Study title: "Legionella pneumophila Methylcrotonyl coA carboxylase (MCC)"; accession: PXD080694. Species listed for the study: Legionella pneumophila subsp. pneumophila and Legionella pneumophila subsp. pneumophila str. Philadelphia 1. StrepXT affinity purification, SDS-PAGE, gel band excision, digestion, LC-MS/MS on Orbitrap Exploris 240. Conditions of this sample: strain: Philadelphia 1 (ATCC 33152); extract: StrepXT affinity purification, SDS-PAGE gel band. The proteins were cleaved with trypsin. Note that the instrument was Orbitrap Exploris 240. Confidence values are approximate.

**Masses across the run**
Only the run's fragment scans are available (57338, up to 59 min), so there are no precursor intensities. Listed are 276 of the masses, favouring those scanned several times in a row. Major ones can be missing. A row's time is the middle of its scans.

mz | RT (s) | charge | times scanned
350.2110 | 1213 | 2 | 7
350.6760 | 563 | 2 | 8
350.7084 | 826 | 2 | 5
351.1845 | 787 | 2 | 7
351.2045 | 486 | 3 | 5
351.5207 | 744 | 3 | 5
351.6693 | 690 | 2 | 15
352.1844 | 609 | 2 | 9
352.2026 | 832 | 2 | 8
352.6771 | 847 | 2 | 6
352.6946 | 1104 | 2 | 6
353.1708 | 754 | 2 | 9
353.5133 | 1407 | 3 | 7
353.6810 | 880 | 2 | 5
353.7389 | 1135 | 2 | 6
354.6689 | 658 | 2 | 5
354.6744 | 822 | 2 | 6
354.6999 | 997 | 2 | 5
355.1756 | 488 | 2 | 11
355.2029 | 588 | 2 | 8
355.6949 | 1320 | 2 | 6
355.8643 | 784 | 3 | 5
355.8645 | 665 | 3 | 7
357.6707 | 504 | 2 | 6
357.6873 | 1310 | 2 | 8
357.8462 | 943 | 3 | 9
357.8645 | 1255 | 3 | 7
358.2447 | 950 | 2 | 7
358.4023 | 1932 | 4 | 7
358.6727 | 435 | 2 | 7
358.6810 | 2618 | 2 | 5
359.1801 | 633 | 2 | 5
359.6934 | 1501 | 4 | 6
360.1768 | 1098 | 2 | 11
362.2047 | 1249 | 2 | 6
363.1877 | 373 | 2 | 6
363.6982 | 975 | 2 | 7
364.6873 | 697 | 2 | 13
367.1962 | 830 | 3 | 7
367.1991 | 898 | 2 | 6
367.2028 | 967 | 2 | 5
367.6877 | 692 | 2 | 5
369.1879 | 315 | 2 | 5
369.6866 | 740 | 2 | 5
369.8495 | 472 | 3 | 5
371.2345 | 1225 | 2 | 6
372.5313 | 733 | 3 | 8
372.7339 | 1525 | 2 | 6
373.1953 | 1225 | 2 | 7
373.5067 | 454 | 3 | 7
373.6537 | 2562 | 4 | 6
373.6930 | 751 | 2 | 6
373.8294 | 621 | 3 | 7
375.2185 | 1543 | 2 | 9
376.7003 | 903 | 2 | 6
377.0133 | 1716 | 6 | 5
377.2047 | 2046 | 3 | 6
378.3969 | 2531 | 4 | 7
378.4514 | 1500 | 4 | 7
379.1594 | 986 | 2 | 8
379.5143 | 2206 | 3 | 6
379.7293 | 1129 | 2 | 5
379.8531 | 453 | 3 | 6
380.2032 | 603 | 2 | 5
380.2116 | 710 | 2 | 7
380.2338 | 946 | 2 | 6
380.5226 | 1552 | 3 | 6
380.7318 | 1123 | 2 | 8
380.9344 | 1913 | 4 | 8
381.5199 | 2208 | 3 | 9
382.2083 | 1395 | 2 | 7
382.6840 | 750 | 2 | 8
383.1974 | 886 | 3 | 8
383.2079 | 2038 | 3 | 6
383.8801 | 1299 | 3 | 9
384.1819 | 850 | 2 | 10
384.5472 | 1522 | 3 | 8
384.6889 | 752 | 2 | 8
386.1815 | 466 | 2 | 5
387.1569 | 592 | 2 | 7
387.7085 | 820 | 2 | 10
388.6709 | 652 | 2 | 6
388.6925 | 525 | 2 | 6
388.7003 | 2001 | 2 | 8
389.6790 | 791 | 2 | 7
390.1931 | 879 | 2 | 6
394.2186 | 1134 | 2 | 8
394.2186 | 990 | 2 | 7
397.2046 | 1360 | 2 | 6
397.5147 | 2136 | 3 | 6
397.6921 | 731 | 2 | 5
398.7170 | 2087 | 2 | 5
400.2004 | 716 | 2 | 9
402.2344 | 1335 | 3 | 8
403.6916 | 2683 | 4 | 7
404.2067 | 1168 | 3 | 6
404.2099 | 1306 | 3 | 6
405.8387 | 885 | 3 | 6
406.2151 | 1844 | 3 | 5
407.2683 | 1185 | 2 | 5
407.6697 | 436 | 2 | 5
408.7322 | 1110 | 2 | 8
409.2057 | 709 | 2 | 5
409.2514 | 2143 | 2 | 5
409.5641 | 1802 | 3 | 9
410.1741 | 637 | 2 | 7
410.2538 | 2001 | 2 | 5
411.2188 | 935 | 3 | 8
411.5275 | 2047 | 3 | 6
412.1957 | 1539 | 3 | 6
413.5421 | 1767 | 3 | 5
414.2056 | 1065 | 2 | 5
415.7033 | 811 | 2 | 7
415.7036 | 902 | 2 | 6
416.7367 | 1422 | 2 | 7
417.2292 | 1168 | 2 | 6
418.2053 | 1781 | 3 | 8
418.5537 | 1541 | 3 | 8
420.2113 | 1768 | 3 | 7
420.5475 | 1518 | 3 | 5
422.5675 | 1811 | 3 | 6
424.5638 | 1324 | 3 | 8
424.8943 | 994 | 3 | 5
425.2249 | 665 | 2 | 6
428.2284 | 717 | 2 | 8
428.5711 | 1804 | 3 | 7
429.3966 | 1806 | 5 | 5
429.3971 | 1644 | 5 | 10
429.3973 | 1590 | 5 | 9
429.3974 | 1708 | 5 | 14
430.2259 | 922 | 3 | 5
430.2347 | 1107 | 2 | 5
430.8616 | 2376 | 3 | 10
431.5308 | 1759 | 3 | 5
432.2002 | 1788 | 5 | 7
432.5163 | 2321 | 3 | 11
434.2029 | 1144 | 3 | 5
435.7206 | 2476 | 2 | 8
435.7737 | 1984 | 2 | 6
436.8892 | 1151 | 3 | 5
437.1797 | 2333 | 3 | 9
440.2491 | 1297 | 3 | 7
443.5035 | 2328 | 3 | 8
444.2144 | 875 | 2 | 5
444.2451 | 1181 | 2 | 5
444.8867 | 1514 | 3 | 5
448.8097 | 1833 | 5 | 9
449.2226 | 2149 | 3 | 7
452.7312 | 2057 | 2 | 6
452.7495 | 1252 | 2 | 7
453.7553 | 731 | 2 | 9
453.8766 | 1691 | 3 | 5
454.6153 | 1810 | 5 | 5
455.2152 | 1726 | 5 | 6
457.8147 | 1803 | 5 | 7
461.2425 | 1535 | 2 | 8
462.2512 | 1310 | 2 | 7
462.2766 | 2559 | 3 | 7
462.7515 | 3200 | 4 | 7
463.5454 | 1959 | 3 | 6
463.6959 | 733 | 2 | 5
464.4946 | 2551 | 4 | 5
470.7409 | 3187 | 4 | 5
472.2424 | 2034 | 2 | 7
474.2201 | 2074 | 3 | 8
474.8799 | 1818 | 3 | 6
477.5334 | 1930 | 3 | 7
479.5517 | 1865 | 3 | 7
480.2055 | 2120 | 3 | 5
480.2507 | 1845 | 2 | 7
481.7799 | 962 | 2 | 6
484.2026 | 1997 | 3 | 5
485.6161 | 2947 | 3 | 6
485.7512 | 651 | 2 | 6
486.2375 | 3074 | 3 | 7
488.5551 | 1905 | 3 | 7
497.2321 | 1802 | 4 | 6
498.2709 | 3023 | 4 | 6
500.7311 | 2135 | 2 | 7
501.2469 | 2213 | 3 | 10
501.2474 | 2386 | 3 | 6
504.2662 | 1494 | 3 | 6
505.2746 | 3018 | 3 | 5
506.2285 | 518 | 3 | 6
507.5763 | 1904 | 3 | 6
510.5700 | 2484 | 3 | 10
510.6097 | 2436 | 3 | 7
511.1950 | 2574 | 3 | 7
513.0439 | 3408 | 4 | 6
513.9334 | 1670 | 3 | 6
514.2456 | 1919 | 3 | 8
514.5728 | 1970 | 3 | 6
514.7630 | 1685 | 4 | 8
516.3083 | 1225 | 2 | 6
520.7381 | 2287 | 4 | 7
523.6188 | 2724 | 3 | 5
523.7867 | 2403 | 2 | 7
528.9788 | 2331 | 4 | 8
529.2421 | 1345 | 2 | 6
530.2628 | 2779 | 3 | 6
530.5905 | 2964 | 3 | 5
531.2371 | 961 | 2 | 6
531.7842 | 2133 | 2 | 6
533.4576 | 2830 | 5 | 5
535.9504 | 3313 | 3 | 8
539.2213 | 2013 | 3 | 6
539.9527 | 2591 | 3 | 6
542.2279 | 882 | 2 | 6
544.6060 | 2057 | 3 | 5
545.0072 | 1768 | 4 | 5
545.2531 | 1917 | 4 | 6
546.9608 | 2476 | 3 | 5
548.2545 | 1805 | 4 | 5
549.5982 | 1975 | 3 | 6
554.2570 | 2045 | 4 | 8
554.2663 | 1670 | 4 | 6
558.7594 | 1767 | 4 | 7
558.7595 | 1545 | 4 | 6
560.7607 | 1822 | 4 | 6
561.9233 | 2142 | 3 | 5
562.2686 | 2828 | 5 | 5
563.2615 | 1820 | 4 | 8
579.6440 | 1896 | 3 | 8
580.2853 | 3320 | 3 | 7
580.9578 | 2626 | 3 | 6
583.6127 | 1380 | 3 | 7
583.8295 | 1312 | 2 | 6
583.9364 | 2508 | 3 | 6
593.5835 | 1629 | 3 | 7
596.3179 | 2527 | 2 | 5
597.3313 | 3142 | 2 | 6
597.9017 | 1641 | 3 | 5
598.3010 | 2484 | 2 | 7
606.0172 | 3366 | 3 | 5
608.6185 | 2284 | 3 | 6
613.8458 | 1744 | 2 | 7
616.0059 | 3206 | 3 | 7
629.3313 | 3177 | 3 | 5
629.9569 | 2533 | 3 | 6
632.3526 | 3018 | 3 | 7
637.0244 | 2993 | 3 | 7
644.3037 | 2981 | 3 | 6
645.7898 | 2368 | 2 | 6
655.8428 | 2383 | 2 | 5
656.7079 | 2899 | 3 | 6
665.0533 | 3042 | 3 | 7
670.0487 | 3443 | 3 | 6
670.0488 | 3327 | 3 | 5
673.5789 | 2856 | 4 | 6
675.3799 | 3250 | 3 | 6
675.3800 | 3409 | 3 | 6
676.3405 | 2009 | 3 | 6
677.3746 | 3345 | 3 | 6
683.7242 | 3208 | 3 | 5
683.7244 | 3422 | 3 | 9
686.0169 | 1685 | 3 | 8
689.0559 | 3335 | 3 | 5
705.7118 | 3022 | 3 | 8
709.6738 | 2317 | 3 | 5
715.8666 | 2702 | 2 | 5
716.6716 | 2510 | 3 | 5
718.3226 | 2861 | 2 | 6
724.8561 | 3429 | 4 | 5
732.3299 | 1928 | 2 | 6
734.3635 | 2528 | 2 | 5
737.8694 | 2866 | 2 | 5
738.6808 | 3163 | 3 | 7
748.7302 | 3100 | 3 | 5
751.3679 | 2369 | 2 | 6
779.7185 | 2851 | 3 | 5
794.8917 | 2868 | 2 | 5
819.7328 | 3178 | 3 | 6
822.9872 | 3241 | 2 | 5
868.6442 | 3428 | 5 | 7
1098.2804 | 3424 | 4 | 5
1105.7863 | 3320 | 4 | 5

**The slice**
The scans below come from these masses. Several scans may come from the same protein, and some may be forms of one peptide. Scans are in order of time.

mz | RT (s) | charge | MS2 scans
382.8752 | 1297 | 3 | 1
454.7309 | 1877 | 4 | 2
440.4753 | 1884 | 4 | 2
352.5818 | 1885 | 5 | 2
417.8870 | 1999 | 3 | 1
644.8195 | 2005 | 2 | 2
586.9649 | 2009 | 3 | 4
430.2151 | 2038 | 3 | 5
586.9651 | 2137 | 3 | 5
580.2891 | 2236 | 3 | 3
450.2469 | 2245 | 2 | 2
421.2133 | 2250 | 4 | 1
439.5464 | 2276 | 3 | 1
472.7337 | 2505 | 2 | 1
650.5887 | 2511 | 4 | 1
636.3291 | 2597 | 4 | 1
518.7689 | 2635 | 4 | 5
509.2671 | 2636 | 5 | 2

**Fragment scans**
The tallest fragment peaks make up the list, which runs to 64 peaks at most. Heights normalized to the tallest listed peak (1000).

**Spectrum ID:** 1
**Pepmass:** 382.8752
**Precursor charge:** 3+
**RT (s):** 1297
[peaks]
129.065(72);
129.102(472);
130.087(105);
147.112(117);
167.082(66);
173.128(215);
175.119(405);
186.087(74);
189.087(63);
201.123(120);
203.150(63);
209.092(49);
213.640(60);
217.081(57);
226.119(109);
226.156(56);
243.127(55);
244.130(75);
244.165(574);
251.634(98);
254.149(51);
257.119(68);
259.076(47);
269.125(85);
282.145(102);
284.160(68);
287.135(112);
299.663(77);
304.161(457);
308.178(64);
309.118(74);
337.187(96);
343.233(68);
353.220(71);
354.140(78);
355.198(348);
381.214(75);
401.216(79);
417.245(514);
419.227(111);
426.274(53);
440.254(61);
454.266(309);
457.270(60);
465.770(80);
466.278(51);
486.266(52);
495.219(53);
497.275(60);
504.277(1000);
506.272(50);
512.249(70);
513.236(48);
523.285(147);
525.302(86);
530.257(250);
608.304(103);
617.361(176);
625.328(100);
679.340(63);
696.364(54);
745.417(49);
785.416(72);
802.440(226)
Peak labels: y1 175.12, y2 304.16, y3 417.25, y4 504.28, y5 617.36, y6 745.42, y7 802.44, y8^2+ 465.77, y9^2+ 523.29, b2 217.08, b5 530.26, y2-NH3 287.14, y4-H2O 486.27, y4-NH3^2+ 244.13, y7-NH3 785.42, b5-H2O 512.25, b5-NH3^2+ 257.12, b6-H2O 625.33, a2 189.09, internal-LS-CO 173.13, internal-GQ 186.09, internal-LS 201.12
Best match: TDKGQLSIER (secure)

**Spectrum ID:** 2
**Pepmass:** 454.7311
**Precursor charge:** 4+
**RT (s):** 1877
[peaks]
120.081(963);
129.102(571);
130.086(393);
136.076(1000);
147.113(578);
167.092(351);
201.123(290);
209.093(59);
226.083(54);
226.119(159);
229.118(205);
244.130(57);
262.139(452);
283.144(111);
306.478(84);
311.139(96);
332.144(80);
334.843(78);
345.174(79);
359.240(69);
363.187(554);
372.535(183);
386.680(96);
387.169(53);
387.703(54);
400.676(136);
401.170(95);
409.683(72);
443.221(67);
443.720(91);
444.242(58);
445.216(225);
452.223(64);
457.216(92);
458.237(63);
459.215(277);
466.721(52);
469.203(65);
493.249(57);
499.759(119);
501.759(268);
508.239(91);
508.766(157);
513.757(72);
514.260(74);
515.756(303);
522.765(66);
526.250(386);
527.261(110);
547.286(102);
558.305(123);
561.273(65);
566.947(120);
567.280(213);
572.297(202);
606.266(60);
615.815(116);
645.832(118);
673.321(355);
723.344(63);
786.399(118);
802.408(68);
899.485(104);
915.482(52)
Peak labels: y1 147.11, y2 262.14, y3 363.19, y4 526.25, y5 673.32, y6 786.40, y7 899.49, y8^2+ 547.29, y9^2+ 615.82, b2 229.12, b6 723.34, b7^2+ 459.22, b7^3+ 306.48, b8^2+ 515.76, b9^2+ 572.30, b10^2+ 645.83, y1-H2O 129.10, y1-NH3 130.09, y2-H2O 244.13, y3-H2O 345.17, y4-H2O 508.24, a2 201.12, internal-FY-CO 283.14, internal-FY 311.14, internal-HH[+57.0215] 332.14, imm(F) 120.08, imm(Y) 136.08
Best match: VENKDHH[+57.0215]LIFYTDK (favoured) or VENKDH[+57.0215]HLIFYTDK (outside chance)
Positional isomers that this scan does not fully resolve.

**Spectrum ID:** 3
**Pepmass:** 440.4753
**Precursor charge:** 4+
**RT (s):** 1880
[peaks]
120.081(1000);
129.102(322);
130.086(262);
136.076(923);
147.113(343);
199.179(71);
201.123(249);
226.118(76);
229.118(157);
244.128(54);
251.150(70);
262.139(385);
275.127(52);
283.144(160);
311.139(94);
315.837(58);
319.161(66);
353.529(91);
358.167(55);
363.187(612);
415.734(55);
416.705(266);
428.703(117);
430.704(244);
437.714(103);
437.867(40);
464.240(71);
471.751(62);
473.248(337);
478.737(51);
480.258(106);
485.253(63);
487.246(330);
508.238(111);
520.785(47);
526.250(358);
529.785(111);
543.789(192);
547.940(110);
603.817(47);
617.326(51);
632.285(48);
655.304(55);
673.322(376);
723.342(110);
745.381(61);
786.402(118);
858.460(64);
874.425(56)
Peak labels: y1 147.11, y2 262.14, y3 363.19, y4 526.25, y5 673.32, y6 786.40, b2 229.12, b6 723.34, b7^2+ 430.70, b8^2+ 487.25, b9^2+ 543.79, b10^2+ 617.33, y1-H2O 129.10, y1-NH3 130.09, y2-H2O 244.13, y4-H2O 508.24, y5-H2O 655.30, b8-NH3^2+ 478.74, a2 201.12, internal-HL 251.15, internal-HH 275.13, internal-FY-CO 283.14, internal-FY 311.14, imm(F) 120.08, imm(Y) 136.08
Best match: VENKDHHLIFYTDK (secure)

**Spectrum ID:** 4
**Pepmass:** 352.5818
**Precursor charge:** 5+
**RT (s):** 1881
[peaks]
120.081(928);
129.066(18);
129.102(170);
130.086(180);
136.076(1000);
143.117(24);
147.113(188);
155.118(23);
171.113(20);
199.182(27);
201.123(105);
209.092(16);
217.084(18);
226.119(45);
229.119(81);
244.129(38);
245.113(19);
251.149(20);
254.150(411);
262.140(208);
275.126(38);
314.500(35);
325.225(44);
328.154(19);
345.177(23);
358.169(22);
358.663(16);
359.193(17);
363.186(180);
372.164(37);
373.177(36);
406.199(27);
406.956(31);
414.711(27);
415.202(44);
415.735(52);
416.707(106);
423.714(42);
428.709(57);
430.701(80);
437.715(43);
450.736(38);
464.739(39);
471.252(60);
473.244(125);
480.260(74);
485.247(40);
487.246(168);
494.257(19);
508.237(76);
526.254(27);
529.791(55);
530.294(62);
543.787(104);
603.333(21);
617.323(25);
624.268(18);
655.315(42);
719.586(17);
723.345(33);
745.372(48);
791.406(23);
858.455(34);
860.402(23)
Same neutral mass as scan 3, in a different charge state and at about the same time. Shared peaks include that scan's b7^2+, b8^2+, b9^2+, b10^2+, y1, y2, y3 and y4.
Peak labels: y1 147.11, y2 262.14, y3 363.19, y4 526.25, b2 229.12, b4 471.25, b6 723.35, b7 860.40, b7^2+ 430.70, b8^2+ 487.25, b9^2+ 543.79, b10^2+ 617.32, y1-H2O 129.10, y1-NH3 130.09, y2-H2O 244.13, y2-NH3 245.11, y3-H2O 345.18, y4-H2O 508.24, y5-H2O 655.32, y5-H2O^2+ 328.15, a2 201.12, internal-TD 217.08, internal-HL 251.15, internal-HH 275.13, internal-NKD 358.17, imm(F) 120.08, imm(Y) 136.08
Best match: VENKDHHLIFYTDK (secure)

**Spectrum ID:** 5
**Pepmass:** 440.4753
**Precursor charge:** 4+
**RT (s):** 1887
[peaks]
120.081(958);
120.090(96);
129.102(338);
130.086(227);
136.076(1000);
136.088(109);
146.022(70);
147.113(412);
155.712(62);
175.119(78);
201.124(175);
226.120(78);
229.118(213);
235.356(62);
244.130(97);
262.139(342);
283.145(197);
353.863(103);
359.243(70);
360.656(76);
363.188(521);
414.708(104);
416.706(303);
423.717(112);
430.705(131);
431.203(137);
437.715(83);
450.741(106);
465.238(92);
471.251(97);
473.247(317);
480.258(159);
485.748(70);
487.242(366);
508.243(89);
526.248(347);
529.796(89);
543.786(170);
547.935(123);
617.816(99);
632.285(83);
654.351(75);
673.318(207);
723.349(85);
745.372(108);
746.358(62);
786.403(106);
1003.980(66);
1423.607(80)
Same precursor as scan 3 and at about the same time. Recurring here: scan 3's b8^2+, b9^2+, y1, y2, y3, y4, y5 and y6.
Peak labels: y1 147.11, y2 262.14, y3 363.19, y4 526.25, y5 673.32, y6 786.40, b2 229.12, b4 471.25, b6 723.35, b7^2+ 430.71, b8^2+ 487.24, b9^2+ 543.79, y1-H2O 129.10, y1-NH3 130.09, y2-H2O 244.13, y4-H2O 508.24, a2 201.12, imm(F) 120.08, imm(Y) 136.08, b7^2+ iso1 431.20
Best match: VENKDHHLIFYTDK (secure)

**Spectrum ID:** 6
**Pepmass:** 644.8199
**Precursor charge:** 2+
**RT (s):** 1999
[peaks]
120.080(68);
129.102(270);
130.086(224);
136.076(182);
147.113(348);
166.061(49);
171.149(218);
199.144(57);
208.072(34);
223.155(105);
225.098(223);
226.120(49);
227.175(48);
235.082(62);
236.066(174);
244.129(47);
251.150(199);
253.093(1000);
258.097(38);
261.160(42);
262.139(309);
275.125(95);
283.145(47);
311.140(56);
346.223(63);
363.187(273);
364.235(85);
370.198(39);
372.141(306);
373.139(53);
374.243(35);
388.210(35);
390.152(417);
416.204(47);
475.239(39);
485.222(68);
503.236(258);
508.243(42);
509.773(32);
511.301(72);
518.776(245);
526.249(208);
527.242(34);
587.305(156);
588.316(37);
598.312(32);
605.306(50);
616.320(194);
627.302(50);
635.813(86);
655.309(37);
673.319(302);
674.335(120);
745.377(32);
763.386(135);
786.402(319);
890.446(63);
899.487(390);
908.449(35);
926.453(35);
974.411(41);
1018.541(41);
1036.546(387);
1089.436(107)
Against scan 3, the neutral mass is about 470.25 Da lighter. Shared peaks include that scan's y1, y2, y3, y4, y5 and y6. Shifted by that mass: scan 3's b6 to 253.09 (b2 here).
Peak labels: y1 147.11, y2 262.14, y3 363.19, y4 526.25, y5 673.32, y6 786.40, y7 899.49, y8 1036.55, y8^2+ 518.78, y9^2+ 587.31, b2 253.09, b3 390.15, b4 503.24, b5 616.32, b6 763.39, b7 926.45, y1-H2O 129.10, y1-NH3 130.09, y2-H2O 244.13, y4-H2O 508.24, y5-H2O 655.31, y8-H2O 1018.54, y8-H2O^2+ 509.77, b2-H2O 235.08, b3-H2O 372.14, b4-H2O 485.22, b5-H2O 598.31, b6-H2O 745.38, a2 225.10, a4 475.24, parent-H2O^2+ 635.81, internal-HL-CO 223.16, internal-LI 227.18, internal-HL 251.15, internal-IF 261.16, internal-HH 275.13, internal-FY-CO 283.15, internal-FY 311.14, internal-HLI 364.24, internal-LIF 374.24, internal-HHL 388.21, internal-HLIF 511.30, imm(F) 120.08, imm(Y) 136.08
Best match: DHHLIFYTDK (secure)

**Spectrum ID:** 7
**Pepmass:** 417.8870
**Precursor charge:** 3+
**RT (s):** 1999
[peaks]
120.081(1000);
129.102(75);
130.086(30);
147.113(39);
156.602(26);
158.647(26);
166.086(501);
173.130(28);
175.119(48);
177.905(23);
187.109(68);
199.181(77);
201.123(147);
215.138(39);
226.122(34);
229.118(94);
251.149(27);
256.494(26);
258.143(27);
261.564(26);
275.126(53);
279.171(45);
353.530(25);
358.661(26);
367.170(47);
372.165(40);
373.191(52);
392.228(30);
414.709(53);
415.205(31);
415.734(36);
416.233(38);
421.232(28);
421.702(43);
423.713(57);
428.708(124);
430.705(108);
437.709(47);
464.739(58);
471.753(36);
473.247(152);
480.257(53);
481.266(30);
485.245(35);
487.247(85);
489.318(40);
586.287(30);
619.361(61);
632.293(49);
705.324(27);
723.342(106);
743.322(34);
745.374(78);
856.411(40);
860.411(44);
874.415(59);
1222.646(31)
Against scan 3, the neutral mass is about 507.23 Da lighter. The peaks in common include scan 3's b2, b6, b7^2+ and b8^2+. Shifted by that mass: that scan's y5 to 166.09 (y1 here), y6 to 279.17 (y2 here).
Peak labels: y1 166.09, y2 279.17, b2 229.12, b5 586.29, b6 723.34, b7 860.41, b7^2+ 430.71, b8^2+ 487.25, b6-H2O 705.32, b7-H2O^2+ 421.70, a2 201.12, internal-HL 251.15, internal-HH 275.13, imm(F) 120.08
Best match: VENKDHHLIF (secure)

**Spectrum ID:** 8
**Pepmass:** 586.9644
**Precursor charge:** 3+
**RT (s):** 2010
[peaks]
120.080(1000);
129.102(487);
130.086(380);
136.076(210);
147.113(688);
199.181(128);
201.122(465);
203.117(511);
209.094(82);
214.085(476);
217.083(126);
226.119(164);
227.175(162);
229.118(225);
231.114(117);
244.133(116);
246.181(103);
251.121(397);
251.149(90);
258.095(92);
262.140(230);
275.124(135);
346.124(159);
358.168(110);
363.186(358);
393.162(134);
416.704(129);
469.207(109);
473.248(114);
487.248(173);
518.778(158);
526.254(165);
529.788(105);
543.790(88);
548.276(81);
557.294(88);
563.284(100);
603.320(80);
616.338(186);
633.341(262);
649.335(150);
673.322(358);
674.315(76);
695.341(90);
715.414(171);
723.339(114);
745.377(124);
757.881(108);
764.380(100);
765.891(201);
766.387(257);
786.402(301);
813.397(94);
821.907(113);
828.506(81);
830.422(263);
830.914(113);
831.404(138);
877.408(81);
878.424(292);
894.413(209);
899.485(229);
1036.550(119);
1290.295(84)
The same neutral mass as scan 3, at another charge, but 2 min later. Recurring here: that scan's b8^2+, b9^2+, y1, y2, y3, y4, y5 and y6.
Peak labels: y1 147.11, y2 262.14, y3 363.19, y4 526.25, y5 673.32, y6 786.40, y7 899.49, y8 1036.55, y8^2+ 518.78, y12^2+ 765.89, y13^2+ 830.42, b2 229.12, b6 723.34, b8^2+ 487.25, b9^2+ 543.79, y1-H2O 129.10, y1-NH3 130.09, y2-H2O 244.13, y13-NH3^2+ 821.91, a2 201.12, internal-LI-CO 199.18, internal-TD 217.08, internal-LI 227.18, internal-HL 251.15, internal-HH 275.12, imm(F) 120.08, imm(Y) 136.08, y12^2+ iso1 766.39
Best match: VENKDHHLIFYTDK (secure)

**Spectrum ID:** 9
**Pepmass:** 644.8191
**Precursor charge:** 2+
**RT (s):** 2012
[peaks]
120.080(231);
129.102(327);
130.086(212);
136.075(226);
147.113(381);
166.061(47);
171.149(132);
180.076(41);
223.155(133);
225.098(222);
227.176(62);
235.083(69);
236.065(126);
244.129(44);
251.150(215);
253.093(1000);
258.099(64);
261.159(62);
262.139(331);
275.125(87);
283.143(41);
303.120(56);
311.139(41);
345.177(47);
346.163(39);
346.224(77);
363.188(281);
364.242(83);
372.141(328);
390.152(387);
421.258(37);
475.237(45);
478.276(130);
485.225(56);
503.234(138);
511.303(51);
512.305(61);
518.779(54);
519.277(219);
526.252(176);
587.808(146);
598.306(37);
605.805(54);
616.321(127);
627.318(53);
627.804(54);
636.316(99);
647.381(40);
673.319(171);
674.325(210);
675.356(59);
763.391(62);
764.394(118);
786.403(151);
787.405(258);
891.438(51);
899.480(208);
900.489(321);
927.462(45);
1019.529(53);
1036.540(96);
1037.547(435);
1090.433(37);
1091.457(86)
The same precursor as scan 6 and at about the same time. The peaks in common include scan 6's y2, y3, y4, y5, y6, y7, y8 and y8^2+.
Peak labels: y1 147.11, y2 262.14, y3 363.19, y4 526.25, y5 673.32, y6 786.40, y7 899.48, y8 1036.54, y8^2+ 518.78, b2 253.09, b3 390.15, b4 503.23, b5 616.32, b6 763.39, y1-H2O 129.10, y1-NH3 130.09, y2-H2O 244.13, y3-H2O 345.18, y3-NH3 346.16, y8-NH3 1019.53, b2-H2O 235.08, b3-H2O 372.14, b4-H2O 485.23, b5-H2O 598.31, a2 225.10, a4 475.24, internal-HL-CO 223.16, internal-LI 227.18, internal-HL 251.15, internal-IF 261.16, internal-HH 275.13, internal-FY-CO 283.14, internal-FY 311.14, internal-HLIF 511.30, imm(F) 120.08, imm(Y) 136.08
Best match: DHHLIFYTDK (secure)

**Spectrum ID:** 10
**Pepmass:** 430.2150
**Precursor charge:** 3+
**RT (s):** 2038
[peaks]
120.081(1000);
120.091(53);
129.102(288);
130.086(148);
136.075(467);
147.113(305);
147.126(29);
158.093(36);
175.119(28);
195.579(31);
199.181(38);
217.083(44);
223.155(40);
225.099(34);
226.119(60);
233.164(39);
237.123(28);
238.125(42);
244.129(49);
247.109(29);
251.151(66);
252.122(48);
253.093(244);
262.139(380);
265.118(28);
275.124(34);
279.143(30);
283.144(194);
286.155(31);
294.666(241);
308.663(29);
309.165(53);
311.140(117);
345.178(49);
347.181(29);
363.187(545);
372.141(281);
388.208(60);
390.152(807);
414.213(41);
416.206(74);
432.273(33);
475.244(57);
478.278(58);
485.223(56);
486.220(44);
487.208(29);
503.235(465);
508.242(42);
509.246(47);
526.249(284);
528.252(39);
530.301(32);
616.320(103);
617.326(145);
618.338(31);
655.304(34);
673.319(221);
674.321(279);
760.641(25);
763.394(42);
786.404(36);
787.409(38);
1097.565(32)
The same neutral mass as scan 9, at another charge and at about the same time. The peaks in common include scan 9's b5, b6, y1, y2, y3, y4, y5 and y6.
Peak labels: y1 147.11, y2 262.14, y3 363.19, y4 526.25, y5 673.32, y6 786.40, b2 253.09, b3 390.15, b3^2+ 195.58, b4 503.24, b4^2+ 252.12, b5 616.32, b5^2+ 308.66, b6 763.39, y1-H2O 129.10, y1-NH3 130.09, y2-H2O 244.13, y3-H2O 345.18, y4-H2O 508.24, y5-H2O 655.30, b3-H2O 372.14, b4-H2O 485.22, a2 225.10, a4 475.24, internal-TD 217.08, internal-HL-CO 223.16, internal-YT-CO 237.12, internal-YT-H2O 247.11, internal-HL 251.15, internal-YT 265.12, internal-HH 275.12, internal-FY-CO 283.14, internal-FY 311.14, internal-HHL 388.21, imm(F) 120.08, imm(Y) 136.08
Best match: DHHLIFYTDK (secure)

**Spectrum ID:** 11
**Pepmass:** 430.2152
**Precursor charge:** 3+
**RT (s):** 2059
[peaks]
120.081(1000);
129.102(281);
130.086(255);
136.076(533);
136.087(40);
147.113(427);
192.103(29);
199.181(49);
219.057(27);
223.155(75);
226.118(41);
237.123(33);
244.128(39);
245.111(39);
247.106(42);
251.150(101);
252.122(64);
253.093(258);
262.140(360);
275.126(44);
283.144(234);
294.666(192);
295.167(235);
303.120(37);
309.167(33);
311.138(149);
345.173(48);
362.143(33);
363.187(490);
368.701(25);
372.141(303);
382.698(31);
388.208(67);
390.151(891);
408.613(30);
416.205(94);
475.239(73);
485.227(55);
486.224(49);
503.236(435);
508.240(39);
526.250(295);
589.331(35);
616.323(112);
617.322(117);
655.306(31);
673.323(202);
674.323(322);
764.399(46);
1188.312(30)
The same neutral mass as scan 9, at another charge. Recurring here: that scan's b3, b4, b5, y1, y2, y3, y4 and y5.
Peak labels: y1 147.11, y2 262.14, y3 363.19, y4 526.25, y5 673.32, b2 253.09, b3 390.15, b4 503.24, b4^2+ 252.12, b5 616.32, y1-H2O 129.10, y1-NH3 130.09, y2-H2O 244.13, y2-NH3 245.11, y3-H2O 345.17, y4-H2O 508.24, y5-H2O 655.31, b3-H2O 372.14, b4-H2O 485.23, a4 475.24, internal-HL-CO 223.16, internal-HL 251.15, internal-HH 275.13, internal-FY-CO 283.14, internal-FY 311.14, internal-HHL 388.21, imm(F) 120.08, imm(Y) 136.08
Best match: DHHLIFYTDK (secure)

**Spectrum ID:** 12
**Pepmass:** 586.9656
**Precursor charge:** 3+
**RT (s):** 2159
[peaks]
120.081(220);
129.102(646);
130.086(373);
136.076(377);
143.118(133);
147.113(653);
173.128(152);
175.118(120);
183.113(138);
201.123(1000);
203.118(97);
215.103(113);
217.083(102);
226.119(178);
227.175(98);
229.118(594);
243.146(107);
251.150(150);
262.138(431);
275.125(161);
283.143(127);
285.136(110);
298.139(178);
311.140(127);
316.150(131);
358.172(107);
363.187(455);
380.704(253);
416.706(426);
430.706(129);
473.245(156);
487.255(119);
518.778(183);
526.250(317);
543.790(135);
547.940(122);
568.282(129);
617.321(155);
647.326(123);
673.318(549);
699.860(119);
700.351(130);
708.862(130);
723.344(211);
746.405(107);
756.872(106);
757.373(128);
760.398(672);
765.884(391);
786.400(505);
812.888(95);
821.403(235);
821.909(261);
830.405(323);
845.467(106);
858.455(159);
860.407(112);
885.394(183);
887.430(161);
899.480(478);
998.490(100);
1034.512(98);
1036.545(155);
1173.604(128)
Same neutral mass as scan 4, at another charge, but 5 min later. Shared peaks include scan 4's b7^2+, b8^2+, b9^2+, b10^2+, y1, y2, y3 and y4.
Peak labels: y1 147.11, y2 262.14, y3 363.19, y4 526.25, y5 673.32, y6 786.40, y7 899.48, y8 1036.55, y8^2+ 518.78, y9 1173.60, y11^2+ 708.86, y12^2+ 765.88, y13^2+ 830.41, b2 229.12, b6 723.34, b7 860.41, b7^2+ 430.71, b8^2+ 487.26, b9^2+ 543.79, b10^2+ 617.32, y1-H2O 129.10, y1-NH3 130.09, y11-H2O^2+ 699.86, y11-NH3^2+ 700.35, y12-H2O^2+ 756.87, y12-NH3^2+ 757.37, y13-H2O^2+ 821.40, y13-NH3^2+ 821.91, b5-H2O 568.28, b5-NH3^2+ 285.14, a2 201.12, internal-TD 217.08, internal-LI 227.18, internal-NK 243.15, internal-HL 251.15, internal-HH 275.13, internal-FY-CO 283.14, internal-FY 311.14, internal-NKD 358.17, imm(F) 120.08, imm(Y) 136.08
Best match: VENKDHHLIFYTDK (secure)

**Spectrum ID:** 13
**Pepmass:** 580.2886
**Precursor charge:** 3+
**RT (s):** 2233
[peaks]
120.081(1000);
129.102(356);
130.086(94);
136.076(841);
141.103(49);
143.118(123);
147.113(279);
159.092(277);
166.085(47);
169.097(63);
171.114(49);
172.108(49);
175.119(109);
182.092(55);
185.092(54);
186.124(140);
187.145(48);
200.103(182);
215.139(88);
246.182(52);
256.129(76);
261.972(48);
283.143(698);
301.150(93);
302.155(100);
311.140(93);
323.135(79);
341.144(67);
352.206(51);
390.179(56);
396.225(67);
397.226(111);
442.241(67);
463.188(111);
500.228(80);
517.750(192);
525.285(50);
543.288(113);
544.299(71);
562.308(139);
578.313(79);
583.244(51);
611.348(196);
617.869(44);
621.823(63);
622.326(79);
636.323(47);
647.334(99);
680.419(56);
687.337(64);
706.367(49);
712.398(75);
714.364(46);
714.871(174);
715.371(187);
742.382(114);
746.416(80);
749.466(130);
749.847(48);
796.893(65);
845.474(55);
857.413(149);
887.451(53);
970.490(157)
Peak labels: y1 147.11, y4 442.24, y5 543.29, y7 742.38, y8 857.41, y9 970.49, y10^2+ 578.31, y11^2+ 621.82, y12^2+ 714.87, b2 311.14, b13^2+ 796.89, y1-H2O 129.10, y1-NH3 130.09, y5-H2O 525.29, a2 283.14, internal-AQ-CO 172.11, internal-AQ 200.10, internal-AQT 301.15, imm(F) 120.08, imm(Y) 136.08, imm(W) 159.09, y11^2+ iso1 622.33, y12^2+ iso1 715.37
Best match: FYWSK[+57.0215]LDAQTSAHK (probable)

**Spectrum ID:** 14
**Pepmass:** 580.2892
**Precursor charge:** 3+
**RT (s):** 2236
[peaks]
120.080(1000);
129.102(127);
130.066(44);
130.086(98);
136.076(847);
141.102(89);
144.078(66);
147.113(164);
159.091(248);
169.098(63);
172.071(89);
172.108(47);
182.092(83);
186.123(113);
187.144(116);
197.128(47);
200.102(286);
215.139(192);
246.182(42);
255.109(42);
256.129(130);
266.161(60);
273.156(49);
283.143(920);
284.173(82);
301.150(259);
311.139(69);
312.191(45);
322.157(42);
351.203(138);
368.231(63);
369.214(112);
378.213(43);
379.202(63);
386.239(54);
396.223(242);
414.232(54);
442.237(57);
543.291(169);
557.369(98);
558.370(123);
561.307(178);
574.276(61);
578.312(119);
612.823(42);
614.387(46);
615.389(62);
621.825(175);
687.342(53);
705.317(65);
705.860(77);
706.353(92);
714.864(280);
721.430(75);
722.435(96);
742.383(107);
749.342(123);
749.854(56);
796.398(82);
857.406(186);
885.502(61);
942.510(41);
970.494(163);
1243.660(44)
Same precursor as scan 13 and at about the same time. Recurring here: that scan's y4, y5, y7, y8, y9, y10^2+, y11^2+ and y12^2+.
Peak labels: y1 147.11, y2 284.17, y4 442.24, y5 543.29, y7 742.38, y8 857.41, y9 970.49, y10^2+ 578.31, y11^2+ 621.83, y12^2+ 714.86, y13^2+ 796.40, b2 311.14, y1-H2O 129.10, y1-NH3 130.09, y2-H2O 266.16, y11-H2O^2+ 612.82, y12-H2O^2+ 705.86, y12-NH3^2+ 706.35, a2 283.14, internal-AQ-CO 172.11, internal-AQ 200.10, internal-SK[+57.0215] 273.16, internal-AQT 301.15, internal-SK[+57.0215]L-H2O 368.23, internal-SK[+57.0215]L 386.24, internal-K[+57.0215]LD 414.23, imm(F) 120.08, imm(Y) 136.08, imm(W) 159.09
Best match: FYWSK[+57.0215]LDAQTSAHK (probable)

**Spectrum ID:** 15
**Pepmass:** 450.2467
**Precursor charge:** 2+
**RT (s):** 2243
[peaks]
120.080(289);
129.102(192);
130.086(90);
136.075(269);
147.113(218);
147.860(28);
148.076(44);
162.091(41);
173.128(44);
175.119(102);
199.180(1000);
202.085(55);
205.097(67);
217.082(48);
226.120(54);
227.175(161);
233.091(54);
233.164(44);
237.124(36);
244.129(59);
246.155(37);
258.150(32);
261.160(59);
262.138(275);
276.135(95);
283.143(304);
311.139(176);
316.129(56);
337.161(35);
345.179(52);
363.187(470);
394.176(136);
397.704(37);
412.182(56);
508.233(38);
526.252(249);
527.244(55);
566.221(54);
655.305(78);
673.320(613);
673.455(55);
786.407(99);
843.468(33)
Against scan 10, the neutral mass is about 389.14 Da lighter. Recurring here: scan 10's y1, y2, y3, y4, y5 and y6. Shifted by that mass: that scan's b5 to 227.18 (b2 here).
Peak labels: y1 147.11, y2 262.14, y3 363.19, y4 526.25, y5 673.32, y5^2+ 337.16, y6 786.41, b2 227.18, y1-H2O 129.10, y1-NH3 130.09, y2-H2O 244.13, y3-H2O 345.18, y4-H2O 508.23, y5-H2O 655.31, a2 199.18, internal-TD 217.08, internal-IF-CO 233.16, internal-IF 261.16, internal-FY-CO 283.14, internal-FY 311.14, imm(F) 120.08, imm(Y) 136.08
Best match: LIFYTDK (secure)

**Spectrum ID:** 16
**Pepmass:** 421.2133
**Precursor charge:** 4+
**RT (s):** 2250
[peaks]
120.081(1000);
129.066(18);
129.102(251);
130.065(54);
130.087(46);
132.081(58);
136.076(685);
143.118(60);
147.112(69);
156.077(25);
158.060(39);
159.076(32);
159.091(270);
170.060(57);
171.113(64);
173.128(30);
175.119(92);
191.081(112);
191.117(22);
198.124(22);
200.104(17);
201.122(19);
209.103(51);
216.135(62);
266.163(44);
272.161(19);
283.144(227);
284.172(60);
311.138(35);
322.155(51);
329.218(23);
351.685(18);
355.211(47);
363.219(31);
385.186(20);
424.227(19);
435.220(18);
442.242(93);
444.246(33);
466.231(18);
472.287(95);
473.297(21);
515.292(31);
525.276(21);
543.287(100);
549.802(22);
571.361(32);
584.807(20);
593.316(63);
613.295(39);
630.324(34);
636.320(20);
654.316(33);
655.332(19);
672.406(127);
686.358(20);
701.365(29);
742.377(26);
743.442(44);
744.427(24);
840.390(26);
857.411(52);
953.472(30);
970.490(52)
Against scan 13, the neutral mass is about 57.02 Da lighter. Shared peaks include scan 13's b2, y1, y4, y5, y7, y8 and y9. Shifted by that mass, divided by the ion's charge: scan 13's y10^2+ to 549.80, y11^2+ to 593.32, y12^2+ to 686.36.
Peak labels: y1 147.11, y2 284.17, y3 355.21, y4 442.24, y5 543.29, y7 742.38, y8 857.41, y9 970.49, y10^2+ 549.80, y11^2+ 593.32, y12^2+ 686.36, b2 311.14, y1-H2O 129.10, y1-NH3 130.09, y2-H2O 266.16, y4-H2O 424.23, y5-H2O 525.28, y6-NH3 654.32, y8-NH3 840.39, y9-NH3 953.47, y11-NH3^2+ 584.81, a2 283.14, internal-SA 159.08, internal-SK-H2O 198.12, internal-AQ 200.10, internal-AH 209.10, internal-SK 216.14, internal-SKL 329.22, internal-SKLD 444.25, imm(F) 120.08, imm(Y) 136.08, imm(W) 159.09
Best match: FYWSKLDAQTSAHK (secure)

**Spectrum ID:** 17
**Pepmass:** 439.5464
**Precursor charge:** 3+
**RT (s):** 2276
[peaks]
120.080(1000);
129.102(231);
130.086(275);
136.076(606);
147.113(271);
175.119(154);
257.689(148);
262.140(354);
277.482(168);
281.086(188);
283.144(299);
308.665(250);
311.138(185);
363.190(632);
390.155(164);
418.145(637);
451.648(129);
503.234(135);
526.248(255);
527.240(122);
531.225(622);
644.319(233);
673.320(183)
Relative to scan 6, the neutral mass is about 27.99 Da heavier. The peaks in common include that scan's y1, y2, y3, y4 and y5. Moved by the same mass: scan 6's b2 to 281.09, b3 to 418.15, b4 to 531.23, b5 to 644.32.
Peak labels: y1 147.11, y2 262.14, y3 363.19, y4 526.25, y5 673.32, b2 281.09, b3 418.15, b4 531.23, b5 644.32, y1-H2O 129.10, y1-NH3 130.09, a3 390.16, a4 503.23, internal-FY-CO 283.14, internal-FY 311.14, imm(F) 120.08, imm(Y) 136.08
Best match: [+27.9949]-DHHLIFYTDK (probable)

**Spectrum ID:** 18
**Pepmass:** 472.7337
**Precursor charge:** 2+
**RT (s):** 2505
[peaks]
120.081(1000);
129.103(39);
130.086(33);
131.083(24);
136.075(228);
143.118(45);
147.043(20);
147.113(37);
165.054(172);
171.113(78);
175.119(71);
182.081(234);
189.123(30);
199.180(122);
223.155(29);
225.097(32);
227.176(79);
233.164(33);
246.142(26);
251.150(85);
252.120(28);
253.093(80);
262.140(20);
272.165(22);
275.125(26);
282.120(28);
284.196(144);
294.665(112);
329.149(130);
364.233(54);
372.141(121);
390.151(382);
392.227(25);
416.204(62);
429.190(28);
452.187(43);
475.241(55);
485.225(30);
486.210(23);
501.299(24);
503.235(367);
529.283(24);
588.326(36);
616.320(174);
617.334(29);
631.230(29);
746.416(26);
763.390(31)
Compared with scan 10, this peptide measures about 344.17 Da lighter. Shared peaks include that scan's b2, b3, b4, b4^2+, b5 and b6. Moved by the same mass: scan 10's y4 to 182.08 (y1 here), y5 to 329.15 (y2 here).
Peak labels: y1 182.08, y2 329.15, b2 253.09, b3 390.15, b4 503.24, b4^2+ 252.12, b5 616.32, b6 763.39, b3-H2O 372.14, b4-H2O 485.23, a2 225.10, a4 475.24, a5 588.33, internal-LI-CO 199.18, internal-HL-CO 223.16, internal-LI 227.18, internal-HL 251.15, internal-HH 275.13, internal-HLI 364.23, imm(F) 120.08, imm(Y) 136.08
Best match: DHHLIFY (probable)

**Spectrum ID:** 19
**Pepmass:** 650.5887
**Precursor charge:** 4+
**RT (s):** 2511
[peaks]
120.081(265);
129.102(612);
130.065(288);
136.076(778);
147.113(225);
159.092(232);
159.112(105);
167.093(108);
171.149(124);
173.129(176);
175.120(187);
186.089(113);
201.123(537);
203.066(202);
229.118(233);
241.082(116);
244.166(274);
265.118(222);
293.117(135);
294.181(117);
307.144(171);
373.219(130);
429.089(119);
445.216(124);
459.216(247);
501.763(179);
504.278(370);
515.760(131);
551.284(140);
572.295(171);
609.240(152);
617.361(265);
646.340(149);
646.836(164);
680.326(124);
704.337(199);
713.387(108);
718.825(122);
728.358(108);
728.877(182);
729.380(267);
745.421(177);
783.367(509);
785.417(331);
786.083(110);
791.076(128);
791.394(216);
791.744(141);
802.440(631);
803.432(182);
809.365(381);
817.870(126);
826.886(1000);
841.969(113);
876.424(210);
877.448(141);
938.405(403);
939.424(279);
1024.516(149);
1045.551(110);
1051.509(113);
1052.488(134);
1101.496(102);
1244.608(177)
Peak labels: y1 175.12, y4 504.28, y5 617.36, y6 745.42, y6^2+ 373.22, y7 802.44, y9 1045.55, y12^2+ 728.88, y13^2+ 785.42, y14^2+ 841.97, y19^3+ 791.08, b2 229.12, b7^2+ 459.22, b8^2+ 515.76, b9^2+ 572.30, b18^3+ 728.36, y11-NH3^2+ 646.84, b13-NH3^2+ 826.89, a2 201.12, parent-NH3^4+ 646.34, internal-GQ 186.09, internal-YT 265.12, imm(F) 120.08, imm(Y) 136.08, y12^2+ iso1 729.38
Best match: VENK[+57.0215]DHHLIFYTDKGQLSIER (outside chance) or VENKDH[+57.0215]HLIFYTDKGQLSIER (outside chance) or VENKDHH[+57.0215]LIFYTDKGQLSIER (outside chance) or VENKD[+57.0215]HHLIFYTDKGQLSIER (outside chance)
Positional isomers that this scan does not fully resolve.

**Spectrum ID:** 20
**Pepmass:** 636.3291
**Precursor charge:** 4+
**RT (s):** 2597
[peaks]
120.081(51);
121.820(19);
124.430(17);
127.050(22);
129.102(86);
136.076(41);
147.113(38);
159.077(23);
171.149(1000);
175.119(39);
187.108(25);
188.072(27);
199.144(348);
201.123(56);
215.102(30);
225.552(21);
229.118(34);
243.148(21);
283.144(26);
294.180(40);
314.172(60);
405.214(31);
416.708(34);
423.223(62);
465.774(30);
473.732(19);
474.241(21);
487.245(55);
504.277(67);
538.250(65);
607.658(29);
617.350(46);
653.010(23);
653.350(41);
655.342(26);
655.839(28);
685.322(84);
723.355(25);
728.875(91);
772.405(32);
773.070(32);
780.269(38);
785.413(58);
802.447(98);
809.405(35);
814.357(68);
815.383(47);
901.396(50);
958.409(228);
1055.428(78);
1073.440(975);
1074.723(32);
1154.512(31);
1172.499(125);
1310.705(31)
Relative to scan 12, this peptide measures about 783.41 Da heavier. The peaks in common include that scan's b2, b6 and b8^2+.
Peak labels: y1 175.12, y4 504.28, y5 617.35, y7 802.45, y8^2+ 465.77, y11^2+ 655.34, y12^2+ 728.88, y13^2+ 785.41, y16^3+ 653.01, b2 229.12, b6 723.36, b8^2+ 487.25, a2 201.12, imm(F) 120.08, imm(Y) 136.08, y16^3+ iso1 653.35, y11^2+ iso1 655.84
Best match: VENKDHHLIFYTDKGQLSIER (secure)
Looks chimeric with: VVDGSEFDEFK, 2+, precursor 636.29. Ions: y1 147.11, b2 199.14, y2 294.18, b3 314.17, y3 423.22, y4 538.25, y5 685.32, y6 814.36, y7 901.40, y8 958.41, y9 1073.44

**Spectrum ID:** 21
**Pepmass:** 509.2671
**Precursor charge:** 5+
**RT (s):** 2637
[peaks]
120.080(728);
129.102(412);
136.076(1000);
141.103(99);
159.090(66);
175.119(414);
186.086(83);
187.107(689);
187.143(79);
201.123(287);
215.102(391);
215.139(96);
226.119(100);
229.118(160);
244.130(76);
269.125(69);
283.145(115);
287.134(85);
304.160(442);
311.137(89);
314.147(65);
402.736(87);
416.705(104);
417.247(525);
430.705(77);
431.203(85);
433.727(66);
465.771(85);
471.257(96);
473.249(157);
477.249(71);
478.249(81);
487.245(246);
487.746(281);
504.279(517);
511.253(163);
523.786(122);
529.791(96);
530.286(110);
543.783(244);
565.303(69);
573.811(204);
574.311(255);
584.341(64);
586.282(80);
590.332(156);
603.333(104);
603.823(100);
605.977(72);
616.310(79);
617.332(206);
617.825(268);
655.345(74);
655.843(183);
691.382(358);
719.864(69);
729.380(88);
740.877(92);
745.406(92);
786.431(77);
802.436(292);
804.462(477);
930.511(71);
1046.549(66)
The same neutral mass as scan 20, at another charge. Shared peaks include that scan's b2, b8^2+, y1, y4, y7, y8^2+ and y11^2+.
Peak labels: y1 175.12, y2 304.16, y3 417.25, y4 504.28, y6 745.41, y7 802.44, y8^2+ 465.77, y10^2+ 573.81, y11^2+ 655.35, b2 229.12, b4 471.26, b5 586.28, b7^2+ 430.71, b8^2+ 487.25, b9^2+ 543.78, b10^2+ 617.33, y2-NH3 287.13, y4-NH3^2+ 244.13, y10-NH3^2+ 565.30, y12-H2O^2+ 719.86, b8-H2O^2+ 478.25, b12-NH3^2+ 740.88, a2 201.12, internal-GQ 186.09, internal-FY-CO 283.15, internal-FY 311.14, imm(F) 120.08, imm(Y) 136.08, b8^2+ iso1 487.75, y10^2+ iso1 574.31
Best match: VENKDHHLIFYTDKGQLSIER (secure)

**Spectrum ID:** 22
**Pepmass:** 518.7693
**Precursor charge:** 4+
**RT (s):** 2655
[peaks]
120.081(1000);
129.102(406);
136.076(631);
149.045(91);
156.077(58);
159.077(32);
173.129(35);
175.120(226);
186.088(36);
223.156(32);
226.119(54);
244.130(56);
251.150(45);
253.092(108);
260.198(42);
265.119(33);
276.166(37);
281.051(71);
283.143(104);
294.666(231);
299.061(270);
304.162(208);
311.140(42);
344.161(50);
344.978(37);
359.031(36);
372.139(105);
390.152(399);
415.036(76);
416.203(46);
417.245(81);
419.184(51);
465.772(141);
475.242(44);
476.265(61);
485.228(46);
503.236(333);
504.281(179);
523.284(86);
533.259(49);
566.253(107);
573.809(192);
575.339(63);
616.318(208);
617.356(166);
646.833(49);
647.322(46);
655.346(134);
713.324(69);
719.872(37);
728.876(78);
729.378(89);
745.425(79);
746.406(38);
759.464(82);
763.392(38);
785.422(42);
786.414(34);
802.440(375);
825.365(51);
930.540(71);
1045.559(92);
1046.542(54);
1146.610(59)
Relative to scan 20, this peptide measures about 470.24 Da lighter. The peaks in common include that scan's y1, y4, y5, y7, y8^2+, y11^2+, y12^2+ and y13^2+.
Peak labels: y1 175.12, y2 304.16, y3 417.25, y4 504.28, y5 617.36, y6 745.43, y7 802.44, y8 930.54, y8^2+ 465.77, y9 1045.56, y9^2+ 523.28, y10 1146.61, y10^2+ 573.81, y11^2+ 655.35, y12^2+ 728.88, y13^2+ 785.42, b2 253.09, b3 390.15, b4 503.24, b5 616.32, b6 763.39, y4-NH3^2+ 244.13, y11-NH3^2+ 646.83, y12-H2O^2+ 719.87, b3-H2O 372.14, b4-H2O 485.23, a4 475.24, internal-GQ 186.09, internal-HL-CO 223.16, internal-HL 251.15, internal-YT 265.12, internal-FY-CO 283.14, internal-FY 311.14, imm(F) 120.08, imm(Y) 136.08, y12^2+ iso1 729.38
Best match: DHHLIFYTDKGQLSIER (secure)

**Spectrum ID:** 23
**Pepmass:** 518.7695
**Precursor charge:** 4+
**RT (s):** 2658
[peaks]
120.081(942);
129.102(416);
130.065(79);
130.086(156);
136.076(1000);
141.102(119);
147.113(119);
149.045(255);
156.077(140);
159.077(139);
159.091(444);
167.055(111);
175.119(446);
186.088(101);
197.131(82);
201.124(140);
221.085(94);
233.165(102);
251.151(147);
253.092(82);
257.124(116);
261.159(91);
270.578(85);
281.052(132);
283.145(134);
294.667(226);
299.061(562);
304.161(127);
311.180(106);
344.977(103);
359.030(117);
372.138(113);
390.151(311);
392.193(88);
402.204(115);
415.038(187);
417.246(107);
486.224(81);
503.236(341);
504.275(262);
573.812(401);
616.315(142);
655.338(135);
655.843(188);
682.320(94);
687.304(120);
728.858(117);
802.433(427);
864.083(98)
Same precursor as scan 22 and at about the same time. Recurring here: that scan's b5, y1, y2, y3, y4, y7, y10^2+ and y11^2+.
Peak labels: y1 175.12, y2 304.16, y3 417.25, y4 504.28, y7 802.43, y10^2+ 573.81, y11^2+ 655.34, b2 253.09, b3 390.15, b4 503.24, b5 616.32, b3-H2O 372.14, internal-GQ 186.09, internal-LS 201.12, internal-IF-CO 233.17, internal-HL 251.15, internal-IF 261.16, imm(F) 120.08, imm(Y) 136.08, y11^2+ iso1 655.84
Best match: DHHLIFYTDKGQLSIER (secure)

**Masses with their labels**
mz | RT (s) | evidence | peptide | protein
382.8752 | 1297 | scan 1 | TDKGQLSIER | Biotin carboxylase (Q5ZUG9)
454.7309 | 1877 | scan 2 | VENKDHH[+57.0215]LIFYTDK (site uncertain) | Biotin carboxylase (Q5ZUG9)
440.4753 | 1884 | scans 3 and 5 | VENKDHHLIFYTDK | Biotin carboxylase (Q5ZUG9)
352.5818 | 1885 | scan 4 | VENKDHHLIFYTDK | Biotin carboxylase (Q5ZUG9)
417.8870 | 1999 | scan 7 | VENKDHHLIF | Biotin carboxylase (Q5ZUG9)
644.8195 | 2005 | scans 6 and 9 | DHHLIFYTDK | Biotin carboxylase (Q5ZUG9)
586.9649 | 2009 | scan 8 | VENKDHHLIFYTDK | Biotin carboxylase (Q5ZUG9)
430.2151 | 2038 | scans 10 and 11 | DHHLIFYTDK | Biotin carboxylase (Q5ZUG9)
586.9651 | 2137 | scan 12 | VENKDHHLIFYTDK | Biotin carboxylase (Q5ZUG9)
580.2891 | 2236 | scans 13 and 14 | FYWSK[+57.0215]LDAQTSAHK | Biotin carboxylase (Q5ZUG9)
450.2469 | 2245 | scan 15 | LIFYTDK | Biotin carboxylase (Q5ZUG9)
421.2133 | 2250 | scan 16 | FYWSKLDAQTSAHK | Biotin carboxylase (Q5ZUG9)
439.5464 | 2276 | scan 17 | [+27.9949]-DHHLIFYTDK | Biotin carboxylase (Q5ZUG9)
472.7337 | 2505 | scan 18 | DHHLIFY | Biotin carboxylase (Q5ZUG9)
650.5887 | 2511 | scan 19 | VENK[+57.0215]DHHLIFYTDKGQLSIER (only a guess) | Biotin carboxylase (Q5ZUG9), if the peptide is right
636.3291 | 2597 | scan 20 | VENKDHHLIFYTDKGQLSIER | Biotin carboxylase (Q5ZUG9)
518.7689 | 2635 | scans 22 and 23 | DHHLIFYTDKGQLSIER | Biotin carboxylase (Q5ZUG9)
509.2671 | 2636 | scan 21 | VENKDHHLIFYTDKGQLSIER | Biotin carboxylase (Q5ZUG9)

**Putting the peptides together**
- Scans 1, 2, 3, 4, 5, 6, 7, 8, 9, 10, 11, 12, 13, 14, 15, 16, 17, 18, 20, 21, 22 and 23: 9 peptides of Biotin carboxylase (lpg1829, Q5ZUG9). These scans cover residues 570-604 of its 677 residues. Scan 19 may belong here too.